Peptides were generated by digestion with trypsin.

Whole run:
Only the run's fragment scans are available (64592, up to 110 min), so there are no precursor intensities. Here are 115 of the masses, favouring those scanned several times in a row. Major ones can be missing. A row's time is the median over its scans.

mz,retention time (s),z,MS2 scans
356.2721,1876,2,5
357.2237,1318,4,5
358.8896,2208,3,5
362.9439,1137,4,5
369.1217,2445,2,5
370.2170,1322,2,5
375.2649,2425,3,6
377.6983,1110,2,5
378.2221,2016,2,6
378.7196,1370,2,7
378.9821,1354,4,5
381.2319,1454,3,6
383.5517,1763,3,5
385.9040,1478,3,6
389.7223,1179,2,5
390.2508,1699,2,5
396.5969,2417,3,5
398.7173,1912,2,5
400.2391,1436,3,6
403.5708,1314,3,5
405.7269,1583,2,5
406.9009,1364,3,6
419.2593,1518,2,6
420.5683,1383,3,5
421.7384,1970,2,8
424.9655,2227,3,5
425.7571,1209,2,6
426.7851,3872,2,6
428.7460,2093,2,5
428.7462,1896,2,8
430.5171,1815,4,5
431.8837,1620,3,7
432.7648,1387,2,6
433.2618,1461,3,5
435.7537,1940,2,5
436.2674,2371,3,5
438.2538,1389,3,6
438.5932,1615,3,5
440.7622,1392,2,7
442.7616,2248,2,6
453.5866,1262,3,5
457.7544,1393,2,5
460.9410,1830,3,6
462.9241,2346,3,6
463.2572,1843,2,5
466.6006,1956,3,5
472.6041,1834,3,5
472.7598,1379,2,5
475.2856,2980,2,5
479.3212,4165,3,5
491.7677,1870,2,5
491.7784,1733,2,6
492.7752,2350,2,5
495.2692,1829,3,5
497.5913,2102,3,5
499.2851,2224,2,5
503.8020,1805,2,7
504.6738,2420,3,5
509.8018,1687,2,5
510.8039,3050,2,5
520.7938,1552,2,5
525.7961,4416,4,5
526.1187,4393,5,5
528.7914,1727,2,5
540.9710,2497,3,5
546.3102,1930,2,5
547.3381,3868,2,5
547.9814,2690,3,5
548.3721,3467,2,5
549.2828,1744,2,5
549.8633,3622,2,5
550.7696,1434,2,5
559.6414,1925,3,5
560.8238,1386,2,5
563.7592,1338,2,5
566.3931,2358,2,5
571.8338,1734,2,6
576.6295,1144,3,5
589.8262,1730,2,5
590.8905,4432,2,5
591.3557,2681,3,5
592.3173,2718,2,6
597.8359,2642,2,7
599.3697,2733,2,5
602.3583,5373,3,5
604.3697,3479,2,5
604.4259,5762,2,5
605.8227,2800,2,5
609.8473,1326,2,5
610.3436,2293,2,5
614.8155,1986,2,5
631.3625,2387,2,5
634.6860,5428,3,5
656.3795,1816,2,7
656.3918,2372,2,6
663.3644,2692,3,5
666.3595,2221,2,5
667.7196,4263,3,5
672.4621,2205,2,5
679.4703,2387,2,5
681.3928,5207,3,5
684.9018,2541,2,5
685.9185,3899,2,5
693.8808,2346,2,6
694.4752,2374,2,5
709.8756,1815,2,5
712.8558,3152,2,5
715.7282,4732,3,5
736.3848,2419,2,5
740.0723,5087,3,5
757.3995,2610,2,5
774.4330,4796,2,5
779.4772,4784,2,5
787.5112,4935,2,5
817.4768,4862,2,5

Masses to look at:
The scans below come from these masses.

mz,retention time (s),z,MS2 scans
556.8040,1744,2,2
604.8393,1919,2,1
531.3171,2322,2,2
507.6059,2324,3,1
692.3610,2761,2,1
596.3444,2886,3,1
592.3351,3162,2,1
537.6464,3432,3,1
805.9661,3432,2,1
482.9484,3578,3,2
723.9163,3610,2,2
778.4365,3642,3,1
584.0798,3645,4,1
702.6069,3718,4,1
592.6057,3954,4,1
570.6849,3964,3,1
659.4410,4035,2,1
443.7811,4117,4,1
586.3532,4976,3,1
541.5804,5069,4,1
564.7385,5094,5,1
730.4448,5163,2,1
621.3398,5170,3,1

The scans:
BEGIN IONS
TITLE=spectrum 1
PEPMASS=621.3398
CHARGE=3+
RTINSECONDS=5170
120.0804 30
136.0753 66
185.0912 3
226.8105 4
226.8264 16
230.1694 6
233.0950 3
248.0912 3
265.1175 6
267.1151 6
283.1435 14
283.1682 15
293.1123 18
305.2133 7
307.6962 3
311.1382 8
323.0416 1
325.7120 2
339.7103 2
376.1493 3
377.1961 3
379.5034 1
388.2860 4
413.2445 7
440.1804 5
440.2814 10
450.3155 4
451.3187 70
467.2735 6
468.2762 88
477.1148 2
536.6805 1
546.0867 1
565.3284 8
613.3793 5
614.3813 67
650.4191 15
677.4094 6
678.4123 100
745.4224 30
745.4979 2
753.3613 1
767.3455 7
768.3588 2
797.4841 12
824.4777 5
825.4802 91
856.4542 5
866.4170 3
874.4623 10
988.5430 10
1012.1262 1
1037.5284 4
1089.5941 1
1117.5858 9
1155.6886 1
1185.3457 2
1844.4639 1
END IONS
Ion assignments: 451.3187 (y1 +K[TMTpro]), 614.3813 (y2 +Y), 307.6962 (y2++), 745.4224 (y3 +M), 874.4623 (y4 +E), 1037.5284 (y5 +Y), 468.2762 (b1 +[TMTpro]-Y), 565.3284 (b2 +P), 678.4123 (b3 +I), 825.4802 (b4 +F), 988.5430 (b5 +Y), 1117.5858 (b6 +E), 856.4542 (y4-H2O), 440.2814 (a1), 650.4191 (a3), 797.4841 (a4), 1089.5941 (a6), 265.1175 (internal-YE-CO), 283.1435 (internal-FY-CO), 293.1123 (internal-YE), 311.1382 (internal-FY), 440.1804 (internal-FYE), 120.0804 (imm(F)), 136.0753 (imm(Y)), 305.2133 (tag ion)
Proposed peptides: {"[TMTpro]-YPIFYEMYK[TMTpro]": "firm, 99%"}

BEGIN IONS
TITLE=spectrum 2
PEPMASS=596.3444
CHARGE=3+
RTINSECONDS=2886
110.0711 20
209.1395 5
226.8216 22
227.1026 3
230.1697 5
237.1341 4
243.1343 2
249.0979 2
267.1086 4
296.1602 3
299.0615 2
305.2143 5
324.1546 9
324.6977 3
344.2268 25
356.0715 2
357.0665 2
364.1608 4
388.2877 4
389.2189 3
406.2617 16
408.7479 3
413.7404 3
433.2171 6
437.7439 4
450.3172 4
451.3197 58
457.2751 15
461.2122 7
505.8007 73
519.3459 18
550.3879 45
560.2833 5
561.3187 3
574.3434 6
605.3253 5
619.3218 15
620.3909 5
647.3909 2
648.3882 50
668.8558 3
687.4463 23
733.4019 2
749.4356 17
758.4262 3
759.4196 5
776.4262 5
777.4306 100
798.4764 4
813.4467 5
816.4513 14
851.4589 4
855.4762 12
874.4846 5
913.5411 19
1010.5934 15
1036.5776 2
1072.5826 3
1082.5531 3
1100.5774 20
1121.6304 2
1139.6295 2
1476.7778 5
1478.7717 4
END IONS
Ion assignments: 451.3197 (y1 +K[TMTpro]), 550.3879 (y2 +V), 687.4463 (y3 +H), 344.2268 (y3++), 408.7479 (y4++ +E), 913.5411 (y5 +P), 457.2751 (y5++), 1010.5934 (y6 +P), 505.8007 (y6++), 1139.6295 (y7 +E), 406.2617 (b1 +[TMTpro]-T), 519.3459 (b2 +L), 648.3882 (b3 +E), 777.4306 (b4 +E), 874.4846 (b5 +P), 1100.5774 (b7 +PE), 619.3218 (b8++ +H), 668.8558 (b9++ +V), 798.4764 (y4-H2O), 1121.6304 (y7-H2O), 561.3187 (y7-H2O++), 759.4196 (b4-H2O), 620.3909 (a3), 749.4356 (a4), 1072.5826 (a7), 209.1395 (internal-HV-CO), 227.1026 (internal-EP), 237.1341 (internal-HV), 243.1343 (internal-LE), 249.0979 (internal-EH-H2O), 267.1086 (internal-EH), 324.1546 (internal-EPP), 364.1608 (internal-PEH), 461.2122 (internal-PPEH), 560.2833 (internal-PPEHV), 110.0711 (imm(H)), 305.2143 (tag ion)
Proposed peptides: {"[TMTpro]-TLEEPPEHVK[TMTpro]": "firm, 99%"}

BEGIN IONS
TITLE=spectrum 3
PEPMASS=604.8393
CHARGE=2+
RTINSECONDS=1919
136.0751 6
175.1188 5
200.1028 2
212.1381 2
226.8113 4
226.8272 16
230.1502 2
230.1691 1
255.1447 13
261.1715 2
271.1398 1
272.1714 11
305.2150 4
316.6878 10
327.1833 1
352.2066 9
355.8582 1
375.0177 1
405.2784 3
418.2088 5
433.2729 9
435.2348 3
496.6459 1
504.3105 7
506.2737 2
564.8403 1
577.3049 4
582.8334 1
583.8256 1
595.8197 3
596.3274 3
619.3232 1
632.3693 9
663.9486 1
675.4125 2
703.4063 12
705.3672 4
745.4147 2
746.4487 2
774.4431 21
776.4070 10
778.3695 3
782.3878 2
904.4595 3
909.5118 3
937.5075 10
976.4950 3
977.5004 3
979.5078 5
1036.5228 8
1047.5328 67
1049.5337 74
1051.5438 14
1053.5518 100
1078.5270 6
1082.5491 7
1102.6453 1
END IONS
Ion assignments: 175.1188 (y1 +R), 272.1714 (y2 +P), 435.2348 (y3 +Y), 506.2737 (y4 +A), 577.3049 (y5 +A), 705.3672 (y6 +Q), 776.4070 (y7 +A), 433.2729 (b1 +[TMTpro]-Q), 504.3105 (b2 +A), 632.3693 (b3 +Q), 703.4063 (b4 +A), 774.4431 (b5 +A), 937.5075 (b6 +Y), 255.1447 (y2-NH3), 418.2088 (y3-NH3), 405.2784 (a1), 675.4125 (a4), 746.4487 (a5), 909.5118 (a6), 596.3274 (precursor-NH3++), 271.1398 (internal-AQA), 136.0751 (imm(Y)), 305.2150 (tag ion)
Proposed peptides: {"[TMTpro]-QAQAAYPR": "firm, 99%"}

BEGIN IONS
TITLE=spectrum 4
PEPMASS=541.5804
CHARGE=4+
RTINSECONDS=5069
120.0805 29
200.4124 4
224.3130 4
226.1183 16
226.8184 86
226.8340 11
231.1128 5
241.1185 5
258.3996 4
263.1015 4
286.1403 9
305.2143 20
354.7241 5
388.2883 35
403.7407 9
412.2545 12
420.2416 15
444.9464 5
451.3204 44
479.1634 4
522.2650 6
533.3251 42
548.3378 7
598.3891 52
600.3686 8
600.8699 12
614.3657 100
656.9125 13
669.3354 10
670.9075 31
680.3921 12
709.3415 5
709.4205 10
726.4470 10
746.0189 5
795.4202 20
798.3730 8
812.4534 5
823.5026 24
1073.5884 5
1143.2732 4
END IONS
Ion assignments: 451.3204 (y1 +K[TMTpro]), 598.3891 (y2 +F), 726.4470 (y3 +Q), 823.5026 (y4 +P), 412.2545 (y4++), 420.2416 (b1 +[TMTpro]-D), 533.3251 (b2 +L), 680.3921 (b3 +F), 795.4202 (b4 +D), 614.3657 (b5++ +K[TMTpro]), 670.9075 (b6++ +L), 709.4205 (y3-NH3), 403.7407 (y4-NH3++), 226.1183 (internal-PQ), 263.1015 (internal-FD), 548.3378 (internal-DK[TMTpro]), 120.0805 (imm(F)), 305.2143 (tag ion)
Proposed peptides: {"[TMTpro]-DLFDK[TMTpro]LPQFK[TMTpro]": "firm, 99%"}

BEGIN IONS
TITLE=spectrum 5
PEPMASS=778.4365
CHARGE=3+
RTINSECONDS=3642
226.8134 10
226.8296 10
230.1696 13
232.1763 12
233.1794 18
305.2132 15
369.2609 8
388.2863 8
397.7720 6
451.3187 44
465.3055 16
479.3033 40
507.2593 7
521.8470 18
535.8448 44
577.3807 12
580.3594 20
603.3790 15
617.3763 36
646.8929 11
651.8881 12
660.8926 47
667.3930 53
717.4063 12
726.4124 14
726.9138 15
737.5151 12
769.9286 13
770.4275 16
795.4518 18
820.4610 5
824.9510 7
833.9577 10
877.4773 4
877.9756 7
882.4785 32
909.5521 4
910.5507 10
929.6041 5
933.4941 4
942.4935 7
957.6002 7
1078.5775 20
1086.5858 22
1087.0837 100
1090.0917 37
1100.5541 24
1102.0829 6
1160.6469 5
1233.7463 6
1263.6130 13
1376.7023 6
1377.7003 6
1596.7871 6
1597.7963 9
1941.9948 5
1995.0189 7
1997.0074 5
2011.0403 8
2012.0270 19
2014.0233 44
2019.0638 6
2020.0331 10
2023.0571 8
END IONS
Ion assignments: 451.3187 (y1 +K[TMTpro]), 580.3594 (y2 +E), 667.3930 (y3 +S), 795.4518 (y4 +Q), 882.4785 (y5 +S), 1100.5541 (y7 +SM), 1263.6130 (y8 +Y), 1376.7023 (y9 +L), 1596.7871 (y11 +GY), 737.5151 (b1 +[TMTpro]-K[TMTpro]), 369.2609 (b1++), 397.7720 (b2++ +G), 957.6002 (b3 +Y), 479.3033 (b3++), 535.8448 (b4++ +L), 1233.7463 (b5 +Y), 617.3763 (b5++), 660.8926 (b6++ +S), 726.4124 (b7++ +M), 769.9286 (b8++ +S), 833.9577 (b9++ +Q), 877.4773 (b10++ +S), 651.8881 (b6-H2O++), 717.4063 (b7-H2O++), 824.9510 (b9-H2O++), 929.6041 (a3), 305.2132 (tag ion), 726.9138 (b7++ isotope), 770.4275 (b8++ isotope), 877.9756 (b10++ isotope), 1377.7003 (y9 isotope), 1597.7963 (y11 isotope)
Proposed peptides: {"[TMTpro]-K[TMTpro]GYLYSMSQSEK[TMTpro]": "firm, 99%"}

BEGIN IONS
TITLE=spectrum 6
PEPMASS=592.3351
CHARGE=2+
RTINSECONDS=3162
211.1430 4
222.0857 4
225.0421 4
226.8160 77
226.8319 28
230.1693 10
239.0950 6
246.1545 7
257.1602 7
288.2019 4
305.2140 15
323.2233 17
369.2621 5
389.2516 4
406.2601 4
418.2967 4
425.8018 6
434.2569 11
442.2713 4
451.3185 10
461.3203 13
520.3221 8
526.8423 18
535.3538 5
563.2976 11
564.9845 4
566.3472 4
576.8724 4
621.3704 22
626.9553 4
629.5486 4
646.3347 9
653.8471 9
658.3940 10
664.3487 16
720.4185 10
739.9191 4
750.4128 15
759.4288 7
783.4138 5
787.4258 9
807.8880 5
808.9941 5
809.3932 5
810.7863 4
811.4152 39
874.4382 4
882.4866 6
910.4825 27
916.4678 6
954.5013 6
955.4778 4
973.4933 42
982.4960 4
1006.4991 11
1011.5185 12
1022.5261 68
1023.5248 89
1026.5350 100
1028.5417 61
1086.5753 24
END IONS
Ion assignments: 520.3221 (y4), 621.3704 (y5 +T), 750.4128 (y6 +E), 434.2569 (b1 +[TMTpro]-E), 563.2976 (b2 +E), 664.3487 (b3 +T), 811.4152 (b4 +F), 910.4825 (b5 +V), 257.1602 (y2-NH3), 646.3347 (b3-H2O), 406.2601 (a1), 783.4138 (a4), 882.4866 (a5), 305.2140 (tag ion)
Proposed peptides: {"[TMTpro]-EETFVVR": "firm, 98%"}

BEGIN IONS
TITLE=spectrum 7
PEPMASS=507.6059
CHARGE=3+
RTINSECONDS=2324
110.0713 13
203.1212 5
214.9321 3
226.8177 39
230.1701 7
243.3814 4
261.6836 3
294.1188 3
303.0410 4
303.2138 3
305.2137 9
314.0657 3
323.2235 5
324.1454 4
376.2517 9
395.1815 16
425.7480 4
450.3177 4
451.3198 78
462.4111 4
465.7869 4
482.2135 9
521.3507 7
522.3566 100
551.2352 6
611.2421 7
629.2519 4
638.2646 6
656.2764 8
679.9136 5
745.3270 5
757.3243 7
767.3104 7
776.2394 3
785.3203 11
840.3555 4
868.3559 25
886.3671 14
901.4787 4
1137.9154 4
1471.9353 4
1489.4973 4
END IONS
Ion assignments: 451.3198 (y1 +K[TMTpro]), 522.3566 (y2 +A), 261.6836 (y2++), 395.1815 (b3 +AWH), 482.2135 (b4 +S), 656.2764 (b6 +SS), 785.3203 (b7 +E), 886.3671 (b8 +T), 551.2352 (b5-H2O), 638.2646 (b6-H2O), 767.3104 (b7-H2O), 868.3559 (b8-H2O), 757.3243 (a7), 324.1454 (internal-WH), 110.0713 (imm(H)), 305.2137 (tag ion)
Proposed peptides: {"AWHSSSETIAK[TMTpro]": "firm, 99%"}

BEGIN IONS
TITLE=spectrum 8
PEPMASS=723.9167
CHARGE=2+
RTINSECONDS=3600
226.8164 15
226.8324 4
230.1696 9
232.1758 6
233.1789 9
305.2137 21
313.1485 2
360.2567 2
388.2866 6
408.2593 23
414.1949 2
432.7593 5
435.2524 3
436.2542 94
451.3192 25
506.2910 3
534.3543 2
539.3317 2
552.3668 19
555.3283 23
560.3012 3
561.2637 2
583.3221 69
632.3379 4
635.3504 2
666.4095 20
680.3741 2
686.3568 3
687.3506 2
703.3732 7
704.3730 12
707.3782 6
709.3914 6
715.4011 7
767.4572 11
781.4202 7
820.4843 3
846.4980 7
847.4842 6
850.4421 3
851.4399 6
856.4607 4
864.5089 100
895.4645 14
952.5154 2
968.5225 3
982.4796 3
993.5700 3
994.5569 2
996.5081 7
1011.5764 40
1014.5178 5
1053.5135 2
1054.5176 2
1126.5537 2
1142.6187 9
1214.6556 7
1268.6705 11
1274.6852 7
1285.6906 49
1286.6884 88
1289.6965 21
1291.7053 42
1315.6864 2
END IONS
Ion assignments: 451.3192 (y1 +K[TMTpro]), 552.3668 (y2 +T), 666.4095 (y3 +N), 767.4572 (y4 +T), 864.5089 (y5 +P), 432.7593 (y5++), 1011.5764 (y6 +F), 506.2910 (y6++), 436.2542 (b1 +[TMTpro]-M), 583.3221 (b2 +F), 680.3741 (b3 +P), 781.4202 (b4 +T), 895.4645 (b5 +N), 996.5081 (b6 +T), 534.3543 (y2-H2O), 846.4980 (y5-H2O), 847.4842 (y5-NH3), 993.5700 (y6-H2O), 994.5569 (y6-NH3), 408.2593 (a1), 555.3283 (a2), 968.5225 (a6), 715.4011 (precursor-NH3++), 313.1485 (internal-PTN), 414.1949 (internal-PTNT), 305.2137 (tag ion)
Proposed peptides: {"[TMTpro]-MFPTNTK[TMTpro]": "firm, 99%"}

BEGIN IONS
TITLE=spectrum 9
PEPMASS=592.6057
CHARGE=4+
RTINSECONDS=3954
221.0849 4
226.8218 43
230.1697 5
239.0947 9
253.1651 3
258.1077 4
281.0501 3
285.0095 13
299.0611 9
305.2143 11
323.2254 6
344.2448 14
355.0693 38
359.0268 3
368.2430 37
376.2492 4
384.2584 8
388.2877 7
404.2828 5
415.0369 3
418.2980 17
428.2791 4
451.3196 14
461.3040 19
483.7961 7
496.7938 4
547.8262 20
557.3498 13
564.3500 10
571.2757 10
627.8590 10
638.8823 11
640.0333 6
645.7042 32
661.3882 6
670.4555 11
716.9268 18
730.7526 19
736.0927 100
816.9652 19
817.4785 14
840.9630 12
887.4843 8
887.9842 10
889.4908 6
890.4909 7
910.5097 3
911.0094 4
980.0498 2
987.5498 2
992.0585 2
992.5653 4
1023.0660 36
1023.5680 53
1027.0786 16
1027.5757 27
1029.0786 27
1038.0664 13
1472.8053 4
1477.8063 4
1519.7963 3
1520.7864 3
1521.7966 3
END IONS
Ion assignments: 451.3196 (y1 +K[TMTpro]), 368.2430 (y3++ +QR), 496.7938 (y6++ +GAE), 627.8590 (y8++ +YV), 840.9630 (y12++), 418.2980 (b1 +[TMTpro]-I), 344.2448 (b3++ +IR), 557.3498 (b7++), 638.8823 (b8++ +Y), 716.9268 (b10++ +VG), 816.9652 (b12++ +AE), 910.5097 (y13-NH3++), 670.4555 (b3-NH3), 384.2584 (b4-NH3++), 258.1077 (internal-GAE), 305.2143 (tag ion), 911.0094 (y13-NH3++ isotope)
Proposed peptides: {"[TMTpro]-IIRPLSEYVGAEQRK[TMTpro]": "firm, 99%"}

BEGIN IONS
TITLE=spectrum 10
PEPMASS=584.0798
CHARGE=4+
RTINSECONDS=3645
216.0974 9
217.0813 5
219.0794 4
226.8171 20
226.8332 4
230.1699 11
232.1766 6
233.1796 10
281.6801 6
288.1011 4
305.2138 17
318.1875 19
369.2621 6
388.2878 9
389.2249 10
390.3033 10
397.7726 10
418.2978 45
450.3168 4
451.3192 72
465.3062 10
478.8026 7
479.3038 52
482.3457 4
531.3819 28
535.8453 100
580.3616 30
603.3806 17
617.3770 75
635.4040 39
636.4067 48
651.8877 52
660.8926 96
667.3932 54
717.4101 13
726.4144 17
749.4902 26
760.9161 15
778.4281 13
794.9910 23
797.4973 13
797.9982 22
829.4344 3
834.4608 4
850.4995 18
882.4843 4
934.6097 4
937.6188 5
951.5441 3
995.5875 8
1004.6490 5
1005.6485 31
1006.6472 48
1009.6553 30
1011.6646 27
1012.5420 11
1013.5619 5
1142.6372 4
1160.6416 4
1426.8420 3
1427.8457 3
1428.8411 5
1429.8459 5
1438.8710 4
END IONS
The same neutral mass as scan 5, in a different charge state and at about the same time. Recurring here: that scan's b4++, b5++, b6++, b7++, y1, y2, y3 and y5.
Ion assignments: 451.3192 (y1 +K[TMTpro]), 580.3616 (y2 +E), 667.3932 (y3 +S), 882.4843 (y5 +SQ), 369.2621 (b1++ +[TMTpro]-K[TMTpro]), 397.7726 (b2++ +G), 479.3038 (b3++ +Y), 535.8453 (b4++ +L), 617.3770 (b5++ +Y), 660.8926 (b6++ +S), 726.4144 (b7++ +M), 281.6801 (y2-H2O++), 778.4281 (y4-NH3), 389.2249 (y4-H2O++), 651.8877 (b6-H2O++), 717.4101 (b7-H2O++), 216.0974 (internal-SQ), 217.0813 (internal-SE), 219.0794 (internal-SM), 305.2138 (tag ion)
Proposed peptides: {"[TMTpro]-K[TMTpro]GYLYSMSQSEK[TMTpro]": "firm, 99%"}

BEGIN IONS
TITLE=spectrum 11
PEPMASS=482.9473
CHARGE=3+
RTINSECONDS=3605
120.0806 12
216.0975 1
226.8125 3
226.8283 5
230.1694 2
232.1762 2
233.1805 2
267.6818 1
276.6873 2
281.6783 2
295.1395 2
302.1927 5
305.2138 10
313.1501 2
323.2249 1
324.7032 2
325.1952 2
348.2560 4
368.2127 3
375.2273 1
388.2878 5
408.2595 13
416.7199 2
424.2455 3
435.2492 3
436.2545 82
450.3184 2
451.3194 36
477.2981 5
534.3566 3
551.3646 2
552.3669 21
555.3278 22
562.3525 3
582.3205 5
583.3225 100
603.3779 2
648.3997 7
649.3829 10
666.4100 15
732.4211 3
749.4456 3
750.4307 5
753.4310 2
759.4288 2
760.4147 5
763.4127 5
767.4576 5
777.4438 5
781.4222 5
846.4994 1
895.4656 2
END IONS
Same neutral mass as scan 8, at another charge and at about the same time. Shared peaks include scan 8's b1, b2, b4, b5, y1, y2, y3 and y4.
Ion assignments: 451.3194 (y1 +K[TMTpro]), 552.3669 (y2 +T), 276.6873 (y2++), 666.4100 (y3 +N), 767.4576 (y4 +T), 436.2545 (b1 +[TMTpro]-M), 583.3225 (b2 +F), 781.4222 (b4 +PT), 895.4656 (b5 +N), 534.3566 (y2-H2O), 267.6818 (y2-H2O++), 648.3997 (y3-H2O), 649.3829 (y3-NH3), 324.7032 (y3-H2O++), 325.1952 (y3-NH3++), 749.4456 (y4-H2O), 750.4307 (y4-NH3), 375.2273 (y4-H2O++), 846.4994 (y5-H2O), 424.2455 (y5-NH3++), 763.4127 (b4-H2O), 408.2595 (a1), 555.3278 (a2), 753.4310 (a4), 216.0975 (internal-TN), 295.1395 (internal-PTN-H2O), 313.1501 (internal-PTN), 120.0806 (imm(F)), 305.2138 (tag ion)
Proposed peptides: {"[TMTpro]-MFPTNTK[TMTpro]": "firm, 99%"}

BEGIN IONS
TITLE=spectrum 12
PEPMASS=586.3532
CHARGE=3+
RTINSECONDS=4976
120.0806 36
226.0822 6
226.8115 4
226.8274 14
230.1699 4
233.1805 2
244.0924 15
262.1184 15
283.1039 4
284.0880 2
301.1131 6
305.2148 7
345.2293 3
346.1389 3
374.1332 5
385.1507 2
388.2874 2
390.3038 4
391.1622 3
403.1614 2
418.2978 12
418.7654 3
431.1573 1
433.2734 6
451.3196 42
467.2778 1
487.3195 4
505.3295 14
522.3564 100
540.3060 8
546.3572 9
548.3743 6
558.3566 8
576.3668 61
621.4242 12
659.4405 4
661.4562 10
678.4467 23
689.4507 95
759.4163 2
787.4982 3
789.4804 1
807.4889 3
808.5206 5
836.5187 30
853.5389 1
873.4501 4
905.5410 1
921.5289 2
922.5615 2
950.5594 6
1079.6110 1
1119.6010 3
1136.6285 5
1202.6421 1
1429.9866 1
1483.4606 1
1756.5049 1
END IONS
Ion assignments: 451.3196 (y1 +K[TMTpro]), 522.3564 (y2 +A), 621.4242 (y3 +V), 678.4467 (y4 +G), 807.4889 (y5 +E), 921.5289 (y6 +N), 418.2978 (b1 +[TMTpro]-L), 505.3295 (b2 +S), 576.3668 (b3 +A), 689.4507 (b4 +L), 836.5187 (b5 +F), 950.5594 (b6 +N), 1079.6110 (b7 +E), 1136.6285 (b8 +G), 789.4804 (y5-H2O), 487.3195 (b2-H2O), 558.3566 (b3-H2O), 1119.6010 (b8-NH3), 390.3038 (a1), 548.3743 (a3), 661.4562 (a4), 808.5206 (a5), 922.5615 (a6), 226.0822 (internal-NE-H2O), 244.0924 (internal-NE), 262.1184 (internal-FN), 283.1039 (internal-NEG-H2O), 301.1131 (internal-NEG), 391.1622 (internal-FNE), 120.0806 (imm(F)), 305.2148 (tag ion)
Proposed peptides: {"[TMTpro]-LSALFNEGVAK[TMTpro]": "firm, 99%"}

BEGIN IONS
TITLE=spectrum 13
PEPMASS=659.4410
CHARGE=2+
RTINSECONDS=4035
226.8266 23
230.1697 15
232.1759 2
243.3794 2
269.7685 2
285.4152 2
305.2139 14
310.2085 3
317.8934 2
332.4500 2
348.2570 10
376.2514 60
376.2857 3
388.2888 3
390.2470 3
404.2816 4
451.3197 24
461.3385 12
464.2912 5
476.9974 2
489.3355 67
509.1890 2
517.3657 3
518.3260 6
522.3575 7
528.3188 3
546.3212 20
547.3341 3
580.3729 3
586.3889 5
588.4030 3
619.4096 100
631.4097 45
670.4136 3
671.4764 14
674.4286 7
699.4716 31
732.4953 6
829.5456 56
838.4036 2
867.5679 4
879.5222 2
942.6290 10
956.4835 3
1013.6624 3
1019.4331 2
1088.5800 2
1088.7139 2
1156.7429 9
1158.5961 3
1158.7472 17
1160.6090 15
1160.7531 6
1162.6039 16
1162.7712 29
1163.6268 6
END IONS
Ion assignments: 451.3197 (y1 +K[TMTpro]), 522.3575 (y2 +A), 619.4096 (y3 +P), 732.4953 (y4 +L), 829.5456 (y5 +P), 942.6290 (y6 +L), 376.2514 (b1 +[TMTpro]-A), 489.3355 (b2 +L), 586.3889 (b3 +P), 699.4716 (b4 +L), 867.5679 (b6 +PA), 348.2570 (a1), 461.3385 (a2), 671.4764 (a4), 305.2139 (tag ion)
Proposed peptides: {"[TMTpro]-ALPLPAK[TMTpro]": "firm, 99%"}

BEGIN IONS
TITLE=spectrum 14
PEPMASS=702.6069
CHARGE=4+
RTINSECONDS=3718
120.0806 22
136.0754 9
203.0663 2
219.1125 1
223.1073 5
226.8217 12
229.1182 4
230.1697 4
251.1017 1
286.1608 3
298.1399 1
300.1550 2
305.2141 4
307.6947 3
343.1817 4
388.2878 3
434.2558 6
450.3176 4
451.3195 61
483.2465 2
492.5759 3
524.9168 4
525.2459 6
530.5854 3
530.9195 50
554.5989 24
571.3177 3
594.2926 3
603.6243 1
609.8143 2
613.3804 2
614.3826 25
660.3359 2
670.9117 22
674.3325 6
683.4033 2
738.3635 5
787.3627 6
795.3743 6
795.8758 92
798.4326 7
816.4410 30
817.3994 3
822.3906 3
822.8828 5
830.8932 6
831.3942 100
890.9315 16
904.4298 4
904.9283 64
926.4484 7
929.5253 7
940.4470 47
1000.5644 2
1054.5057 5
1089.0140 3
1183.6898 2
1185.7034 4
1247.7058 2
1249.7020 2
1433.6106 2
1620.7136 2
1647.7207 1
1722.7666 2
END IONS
Ion assignments: 451.3195 (y1 +K[TMTpro]), 614.3826 (y2 +Y), 307.6947 (y2++), 816.4410 (y4 +DS), 929.5253 (y5 +I), 1000.5644 (y6 +A), 434.2558 (b1 +[TMTpro]-E), 571.3177 (b2 +H), 286.1608 (b2++), 343.1817 (b3++ +N), 609.8143 (b7++), 795.3743 (b10++ +QQD), 530.5854 (b10+++), 830.8932 (b11++ +A), 904.4298 (b12++ +F), 683.4033 (y3-H2O), 798.4326 (y4-H2O), 822.3906 (b11-NH3++), 1089.0140 (b16-NH3++), 300.1550 (internal-AID), 120.0806 (imm(F)), 136.0754 (imm(Y)), 305.2141 (tag ion)
Proposed peptides: {"[TMTpro]-EHNFTREQQDAFAIDSYK[TMTpro]": "good, 90%"}

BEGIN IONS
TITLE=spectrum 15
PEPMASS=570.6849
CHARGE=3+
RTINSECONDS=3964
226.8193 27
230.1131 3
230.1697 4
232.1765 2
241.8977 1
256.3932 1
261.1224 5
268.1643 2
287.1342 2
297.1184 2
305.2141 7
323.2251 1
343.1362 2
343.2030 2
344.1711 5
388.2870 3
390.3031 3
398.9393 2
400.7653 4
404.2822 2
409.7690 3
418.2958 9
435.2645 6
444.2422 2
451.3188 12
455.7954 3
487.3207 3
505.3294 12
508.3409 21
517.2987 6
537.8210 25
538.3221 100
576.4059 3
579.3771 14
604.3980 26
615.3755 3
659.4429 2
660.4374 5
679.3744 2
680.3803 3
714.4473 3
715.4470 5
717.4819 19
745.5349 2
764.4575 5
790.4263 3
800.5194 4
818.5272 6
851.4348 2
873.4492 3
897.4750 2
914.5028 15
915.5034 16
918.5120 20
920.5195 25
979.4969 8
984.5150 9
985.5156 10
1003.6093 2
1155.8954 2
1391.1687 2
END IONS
Ion assignments: 451.3188 (y1 +K[TMTpro]), 508.3409 (y2 +G), 579.3771 (y3 +A), 764.4575 (y5 +GQ), 418.2958 (b1 +[TMTpro]-L), 505.3294 (b2 +S), 604.3980 (b3 +V), 717.4819 (b4 +L), 818.5272 (b5 +T), 1003.6093 (b7 +QG), 487.3207 (b2-H2O), 800.5194 (b5-H2O), 390.3031 (a1), 576.4059 (a3), 287.1342 (internal-TQG), 305.2141 (tag ion)
Proposed peptides: {"[TMTpro]-LSVLTQGQAGK[TMTpro]": "firm, 99%"}

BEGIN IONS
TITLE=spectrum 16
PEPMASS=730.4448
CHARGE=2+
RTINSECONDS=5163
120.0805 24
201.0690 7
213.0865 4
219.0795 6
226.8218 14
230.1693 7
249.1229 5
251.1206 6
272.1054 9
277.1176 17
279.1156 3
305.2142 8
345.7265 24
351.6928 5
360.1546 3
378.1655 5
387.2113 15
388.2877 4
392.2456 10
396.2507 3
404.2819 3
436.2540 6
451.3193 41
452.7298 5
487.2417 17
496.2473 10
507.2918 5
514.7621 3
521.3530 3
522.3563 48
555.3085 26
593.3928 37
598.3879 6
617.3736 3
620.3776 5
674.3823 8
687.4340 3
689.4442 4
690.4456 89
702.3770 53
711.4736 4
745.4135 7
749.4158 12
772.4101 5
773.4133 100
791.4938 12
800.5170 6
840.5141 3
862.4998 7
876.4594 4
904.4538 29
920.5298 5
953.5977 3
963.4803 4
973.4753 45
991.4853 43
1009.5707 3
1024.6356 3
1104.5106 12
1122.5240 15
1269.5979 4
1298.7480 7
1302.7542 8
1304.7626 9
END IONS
Ion assignments: 451.3193 (y1 +K[TMTpro]), 598.3879 (y2 +F), 711.4736 (y3 +L), 840.5141 (y4 +E), 953.5977 (y5 +L), 1024.6356 (y6 +A), 436.2540 (b1 +[TMTpro]-M), 507.2918 (b2 +A), 620.3776 (b3 +L), 749.4158 (b4 +E), 862.4998 (b5 +L), 1009.5707 (b6 +F), 120.0805 (imm(F)), 305.2142 (tag ion)
Proposed peptides: {"[TMTpro]-MALELFK[TMTpro]": "fair, 80%"}

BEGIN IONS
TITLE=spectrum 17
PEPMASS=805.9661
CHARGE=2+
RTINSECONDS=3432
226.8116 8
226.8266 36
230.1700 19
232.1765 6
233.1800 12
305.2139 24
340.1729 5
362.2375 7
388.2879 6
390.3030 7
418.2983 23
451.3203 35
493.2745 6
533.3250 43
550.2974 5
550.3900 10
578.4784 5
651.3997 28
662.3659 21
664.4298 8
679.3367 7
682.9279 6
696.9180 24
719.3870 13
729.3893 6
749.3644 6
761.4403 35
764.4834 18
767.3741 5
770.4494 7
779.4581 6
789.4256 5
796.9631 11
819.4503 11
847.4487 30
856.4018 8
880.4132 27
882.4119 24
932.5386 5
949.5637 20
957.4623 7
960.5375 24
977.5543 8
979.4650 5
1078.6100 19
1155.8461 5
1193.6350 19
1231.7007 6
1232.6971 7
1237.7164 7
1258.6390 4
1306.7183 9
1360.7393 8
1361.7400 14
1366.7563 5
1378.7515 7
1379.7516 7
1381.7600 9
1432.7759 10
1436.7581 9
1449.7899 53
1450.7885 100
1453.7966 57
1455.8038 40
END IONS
Ion assignments: 651.3997 (y3 +K[TMTpro]EA), 764.4834 (y4 +L), 949.5637 (y6 +GQ), 1078.6100 (y7 +E), 1193.6350 (y8 +D), 418.2983 (b1 +[TMTpro]-L), 533.3250 (b2 +D), 662.3659 (b3 +E), 719.3870 (b4 +G), 847.4487 (b5 +Q), 960.5375 (b6 +L), 696.9180 (b7++ +K[TMTpro]), 761.4403 (b8++ +E), 932.5386 (y6-NH3), 390.3030 (a1), 819.4503 (a5), 796.9631 (precursor-H2O++), 305.2139 (tag ion)
Proposed peptides: {"[TMTpro]-LDEGQLK[TMTpro]EA": "firm, 99%"}

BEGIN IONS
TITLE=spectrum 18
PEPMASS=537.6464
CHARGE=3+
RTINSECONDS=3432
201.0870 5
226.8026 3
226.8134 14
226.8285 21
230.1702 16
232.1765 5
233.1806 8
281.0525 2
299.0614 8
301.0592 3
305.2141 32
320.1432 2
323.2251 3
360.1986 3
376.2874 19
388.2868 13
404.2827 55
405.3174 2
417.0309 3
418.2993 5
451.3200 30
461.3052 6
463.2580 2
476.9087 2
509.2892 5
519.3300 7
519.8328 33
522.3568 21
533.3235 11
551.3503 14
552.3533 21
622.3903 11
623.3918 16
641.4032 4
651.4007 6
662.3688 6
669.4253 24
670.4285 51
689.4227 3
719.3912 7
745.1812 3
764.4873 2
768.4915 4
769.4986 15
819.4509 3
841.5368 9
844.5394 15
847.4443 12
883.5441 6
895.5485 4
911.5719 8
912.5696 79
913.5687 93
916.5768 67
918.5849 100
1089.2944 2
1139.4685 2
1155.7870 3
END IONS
The same neutral mass as scan 17, at another charge and at about the same time. Shared peaks include scan 17's b1, b2, b3, b4, b5, y3 and y4.
Ion assignments: 651.4007 (y3 +K[TMTpro]EA), 764.4873 (y4 +L), 418.2993 (b1 +[TMTpro]-L), 533.3235 (b2 +D), 662.3688 (b3 +E), 719.3912 (b4 +G), 847.4443 (b5 +Q), 201.0870 (y2-H2O), 819.4509 (a5), 305.2141 (tag ion)
Proposed peptides: {"[TMTpro]-LDEGQLK[TMTpro]EA": "good, 90%"}

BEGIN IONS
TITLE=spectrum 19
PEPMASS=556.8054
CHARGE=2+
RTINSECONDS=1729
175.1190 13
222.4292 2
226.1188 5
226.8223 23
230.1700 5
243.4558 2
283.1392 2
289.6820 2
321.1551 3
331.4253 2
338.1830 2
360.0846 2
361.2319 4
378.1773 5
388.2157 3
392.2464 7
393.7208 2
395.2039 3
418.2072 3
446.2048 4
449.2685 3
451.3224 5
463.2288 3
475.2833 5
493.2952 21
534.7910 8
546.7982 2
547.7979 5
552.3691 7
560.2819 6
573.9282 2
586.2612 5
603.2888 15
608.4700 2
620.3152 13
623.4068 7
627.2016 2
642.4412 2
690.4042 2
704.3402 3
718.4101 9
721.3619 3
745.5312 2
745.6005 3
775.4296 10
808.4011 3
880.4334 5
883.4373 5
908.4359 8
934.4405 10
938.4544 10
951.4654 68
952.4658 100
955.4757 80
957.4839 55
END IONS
Ion assignments: 175.1190 (y1 +R), 338.1830 (y2 +Y), 395.2039 (y3 +G), 620.3152 (y5 +PQ), 721.3619 (y6 +T), 392.2464 (b1 +[TMTpro]-S), 493.2952 (b2 +T), 718.4101 (b4 +PQ), 775.4296 (b5 +G), 321.1551 (y2-NH3), 378.1773 (y3-NH3), 603.2888 (y5-NH3), 704.3402 (y6-NH3), 475.2833 (b2-H2O), 547.7979 (precursor-H2O++), 283.1392 (internal-PQG), 446.2048 (internal-PQGY)
Proposed peptides: {"[TMTpro]-STPQGYR": "firm, 98%"}

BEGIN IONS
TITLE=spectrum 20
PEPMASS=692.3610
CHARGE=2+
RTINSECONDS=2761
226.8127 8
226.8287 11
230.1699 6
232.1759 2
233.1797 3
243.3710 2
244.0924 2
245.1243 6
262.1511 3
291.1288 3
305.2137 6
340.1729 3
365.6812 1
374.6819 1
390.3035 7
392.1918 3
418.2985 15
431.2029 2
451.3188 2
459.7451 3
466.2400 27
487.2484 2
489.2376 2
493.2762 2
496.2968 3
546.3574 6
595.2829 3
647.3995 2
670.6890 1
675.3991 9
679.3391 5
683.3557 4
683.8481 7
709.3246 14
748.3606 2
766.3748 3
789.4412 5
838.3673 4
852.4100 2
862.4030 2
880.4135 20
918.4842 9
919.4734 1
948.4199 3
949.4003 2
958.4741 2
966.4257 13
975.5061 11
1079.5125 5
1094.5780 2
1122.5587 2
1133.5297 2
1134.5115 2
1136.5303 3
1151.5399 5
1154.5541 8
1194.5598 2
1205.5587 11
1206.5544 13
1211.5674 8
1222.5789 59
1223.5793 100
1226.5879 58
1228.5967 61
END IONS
Ion assignments: 262.1511 (y2 +SR), 466.2400 (y4 +GF), 595.2829 (y5 +E), 709.3246 (y6 +N), 838.3673 (y7 +E), 966.4257 (y8 +Q), 418.2985 (b1 +[TMTpro]-L), 546.3574 (b2 +Q), 675.3991 (b3 +E), 789.4412 (b4 +N), 918.4842 (b5 +E), 975.5061 (b6 +G), 245.1243 (y2-NH3), 392.1918 (y3-NH3), 948.4199 (y8-H2O), 949.4003 (y8-NH3), 958.4741 (b6-NH3), 390.3035 (a1), 647.3995 (a3), 683.3557 (precursor-H2O++), 683.8481 (precursor-NH3++), 305.2137 (tag ion)
Proposed peptides: {"[TMTpro]-LQENEGFSR": "firm, 99%"}

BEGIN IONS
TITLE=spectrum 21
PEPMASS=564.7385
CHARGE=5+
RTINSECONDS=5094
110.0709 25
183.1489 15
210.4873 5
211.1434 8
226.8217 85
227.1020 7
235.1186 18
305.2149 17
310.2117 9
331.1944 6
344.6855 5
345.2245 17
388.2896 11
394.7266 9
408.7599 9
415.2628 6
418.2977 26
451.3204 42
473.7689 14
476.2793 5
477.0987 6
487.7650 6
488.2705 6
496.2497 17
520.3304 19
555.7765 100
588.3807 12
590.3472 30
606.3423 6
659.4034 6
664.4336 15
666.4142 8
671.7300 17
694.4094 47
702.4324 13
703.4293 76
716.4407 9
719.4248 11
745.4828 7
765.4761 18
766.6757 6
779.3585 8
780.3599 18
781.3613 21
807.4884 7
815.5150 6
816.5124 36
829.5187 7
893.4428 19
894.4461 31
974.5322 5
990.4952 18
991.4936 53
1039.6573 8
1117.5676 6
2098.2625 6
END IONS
Ion assignments: 451.3204 (y1 +K[TMTpro]), 588.3807 (y2 +H), 716.4407 (y3 +Q), 829.5187 (y4 +I), 415.2628 (y4++), 1039.6573 (y6 +PI), 520.3304 (y6++), 671.7300 (y11+++), 418.2977 (b1 +[TMTpro]-L), 694.4094 (b3 +FE), 807.4884 (b4 +I), 666.4142 (a3), 659.4034 (internal-PEK[TMTpro]), 974.5322 (internal-PEK[TMTpro]EW), 110.0709 (imm(H)), 305.2149 (tag ion)
Proposed peptides: {"[TMTpro]-LFEIPEK[TMTpro]EWPIIQHK[TMTpro]": "firm, 99%"}

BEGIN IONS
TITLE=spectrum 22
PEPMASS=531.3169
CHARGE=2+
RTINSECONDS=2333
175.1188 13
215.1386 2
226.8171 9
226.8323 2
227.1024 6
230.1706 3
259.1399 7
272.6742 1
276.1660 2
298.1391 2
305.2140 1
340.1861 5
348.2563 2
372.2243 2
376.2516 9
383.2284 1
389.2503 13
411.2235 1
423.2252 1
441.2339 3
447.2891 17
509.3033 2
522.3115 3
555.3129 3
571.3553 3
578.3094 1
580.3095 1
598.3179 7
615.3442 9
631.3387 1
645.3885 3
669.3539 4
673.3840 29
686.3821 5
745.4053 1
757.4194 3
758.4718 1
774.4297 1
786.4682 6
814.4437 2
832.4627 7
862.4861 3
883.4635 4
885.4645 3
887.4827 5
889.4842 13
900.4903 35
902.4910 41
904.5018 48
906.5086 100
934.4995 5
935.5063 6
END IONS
Ion assignments: 175.1188 (y1 +R), 276.1660 (y2 +T), 389.2503 (y3 +I), 615.3442 (y5 +PE), 686.3821 (y6 +A), 376.2516 (b1 +[TMTpro]-A), 447.2891 (b2 +A), 673.3840 (b4 +PE), 786.4682 (b5 +I), 259.1399 (y2-NH3), 372.2243 (y3-NH3), 598.3179 (y5-NH3), 669.3539 (y6-NH3), 348.2563 (a1), 645.3885 (a4), 758.4718 (a5), 522.3115 (precursor-H2O++), 298.1391 (internal-APE), 340.1861 (internal-PEI), 411.2235 (internal-APEI), 441.2339 (internal-PEIT), 305.2140 (tag ion)
Proposed peptides: {"[TMTpro]-AAPEITR": "firm, 99%"}

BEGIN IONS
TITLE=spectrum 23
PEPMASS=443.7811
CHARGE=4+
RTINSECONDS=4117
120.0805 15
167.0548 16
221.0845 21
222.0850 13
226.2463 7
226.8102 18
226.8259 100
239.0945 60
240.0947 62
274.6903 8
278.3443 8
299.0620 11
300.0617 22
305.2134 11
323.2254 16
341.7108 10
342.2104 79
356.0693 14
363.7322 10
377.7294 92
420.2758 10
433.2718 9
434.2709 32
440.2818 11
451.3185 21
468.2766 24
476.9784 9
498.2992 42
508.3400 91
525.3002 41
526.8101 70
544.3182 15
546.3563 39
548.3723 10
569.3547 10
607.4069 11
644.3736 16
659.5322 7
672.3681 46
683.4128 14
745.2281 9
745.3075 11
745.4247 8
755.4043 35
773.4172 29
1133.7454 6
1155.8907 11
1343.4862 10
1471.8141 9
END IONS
Ion assignments: 451.3185 (y1 +K[TMTpro]), 508.3400 (y2 +G), 607.4069 (y3 +V), 433.2718 (b1 +[TMTpro]-Q), 546.3563 (b2 +L), 683.4128 (b3 +H), 342.2104 (b3++), 377.7294 (b4++ +A), 434.2709 (b5++ +L), 498.2992 (b6++ +Q), 526.8101 (b7++ +G), 305.2134 (tag ion)
Proposed peptides: {"[TMTpro]-QLHALQGLVGK[TMTpro]": "firm, 99%"}

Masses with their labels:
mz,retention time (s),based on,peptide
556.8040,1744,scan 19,[TMTpro]-STPQGYR
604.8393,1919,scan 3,[TMTpro]-QAQAAYPR
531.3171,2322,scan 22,[TMTpro]-AAPEITR
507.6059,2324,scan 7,AWHSSSETIAK[TMTpro]
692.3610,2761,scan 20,[TMTpro]-LQENEGFSR
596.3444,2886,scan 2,[TMTpro]-TLEEPPEHVK[TMTpro]
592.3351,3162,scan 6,[TMTpro]-EETFVVR
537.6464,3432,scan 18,[TMTpro]-LDEGQLK[TMTpro]EA
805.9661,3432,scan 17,[TMTpro]-LDEGQLK[TMTpro]EA
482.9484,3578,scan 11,[TMTpro]-MFPTNTK[TMTpro]
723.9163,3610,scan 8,[TMTpro]-MFPTNTK[TMTpro]
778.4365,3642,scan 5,[TMTpro]-K[TMTpro]GYLYSMSQSEK[TMTpro]
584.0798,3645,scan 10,[TMTpro]-K[TMTpro]GYLYSMSQSEK[TMTpro]
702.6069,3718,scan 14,[TMTpro]-EHNFTREQQDAFAIDSYK[TMTpro]
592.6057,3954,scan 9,[TMTpro]-IIRPLSEYVGAEQRK[TMTpro]
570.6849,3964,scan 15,[TMTpro]-LSVLTQGQAGK[TMTpro]
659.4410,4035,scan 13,[TMTpro]-ALPLPAK[TMTpro]
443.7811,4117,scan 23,[TMTpro]-QLHALQGLVGK[TMTpro]
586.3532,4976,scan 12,[TMTpro]-LSALFNEGVAK[TMTpro]
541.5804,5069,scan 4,[TMTpro]-DLFDK[TMTpro]LPQFK[TMTpro]
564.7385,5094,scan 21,[TMTpro]-LFEIPEK[TMTpro]EWPIIQHK[TMTpro]
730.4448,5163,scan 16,[TMTpro]-MALELFK[TMTpro] (uncertain)
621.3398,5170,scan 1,[TMTpro]-YPIFYEMYK[TMTpro]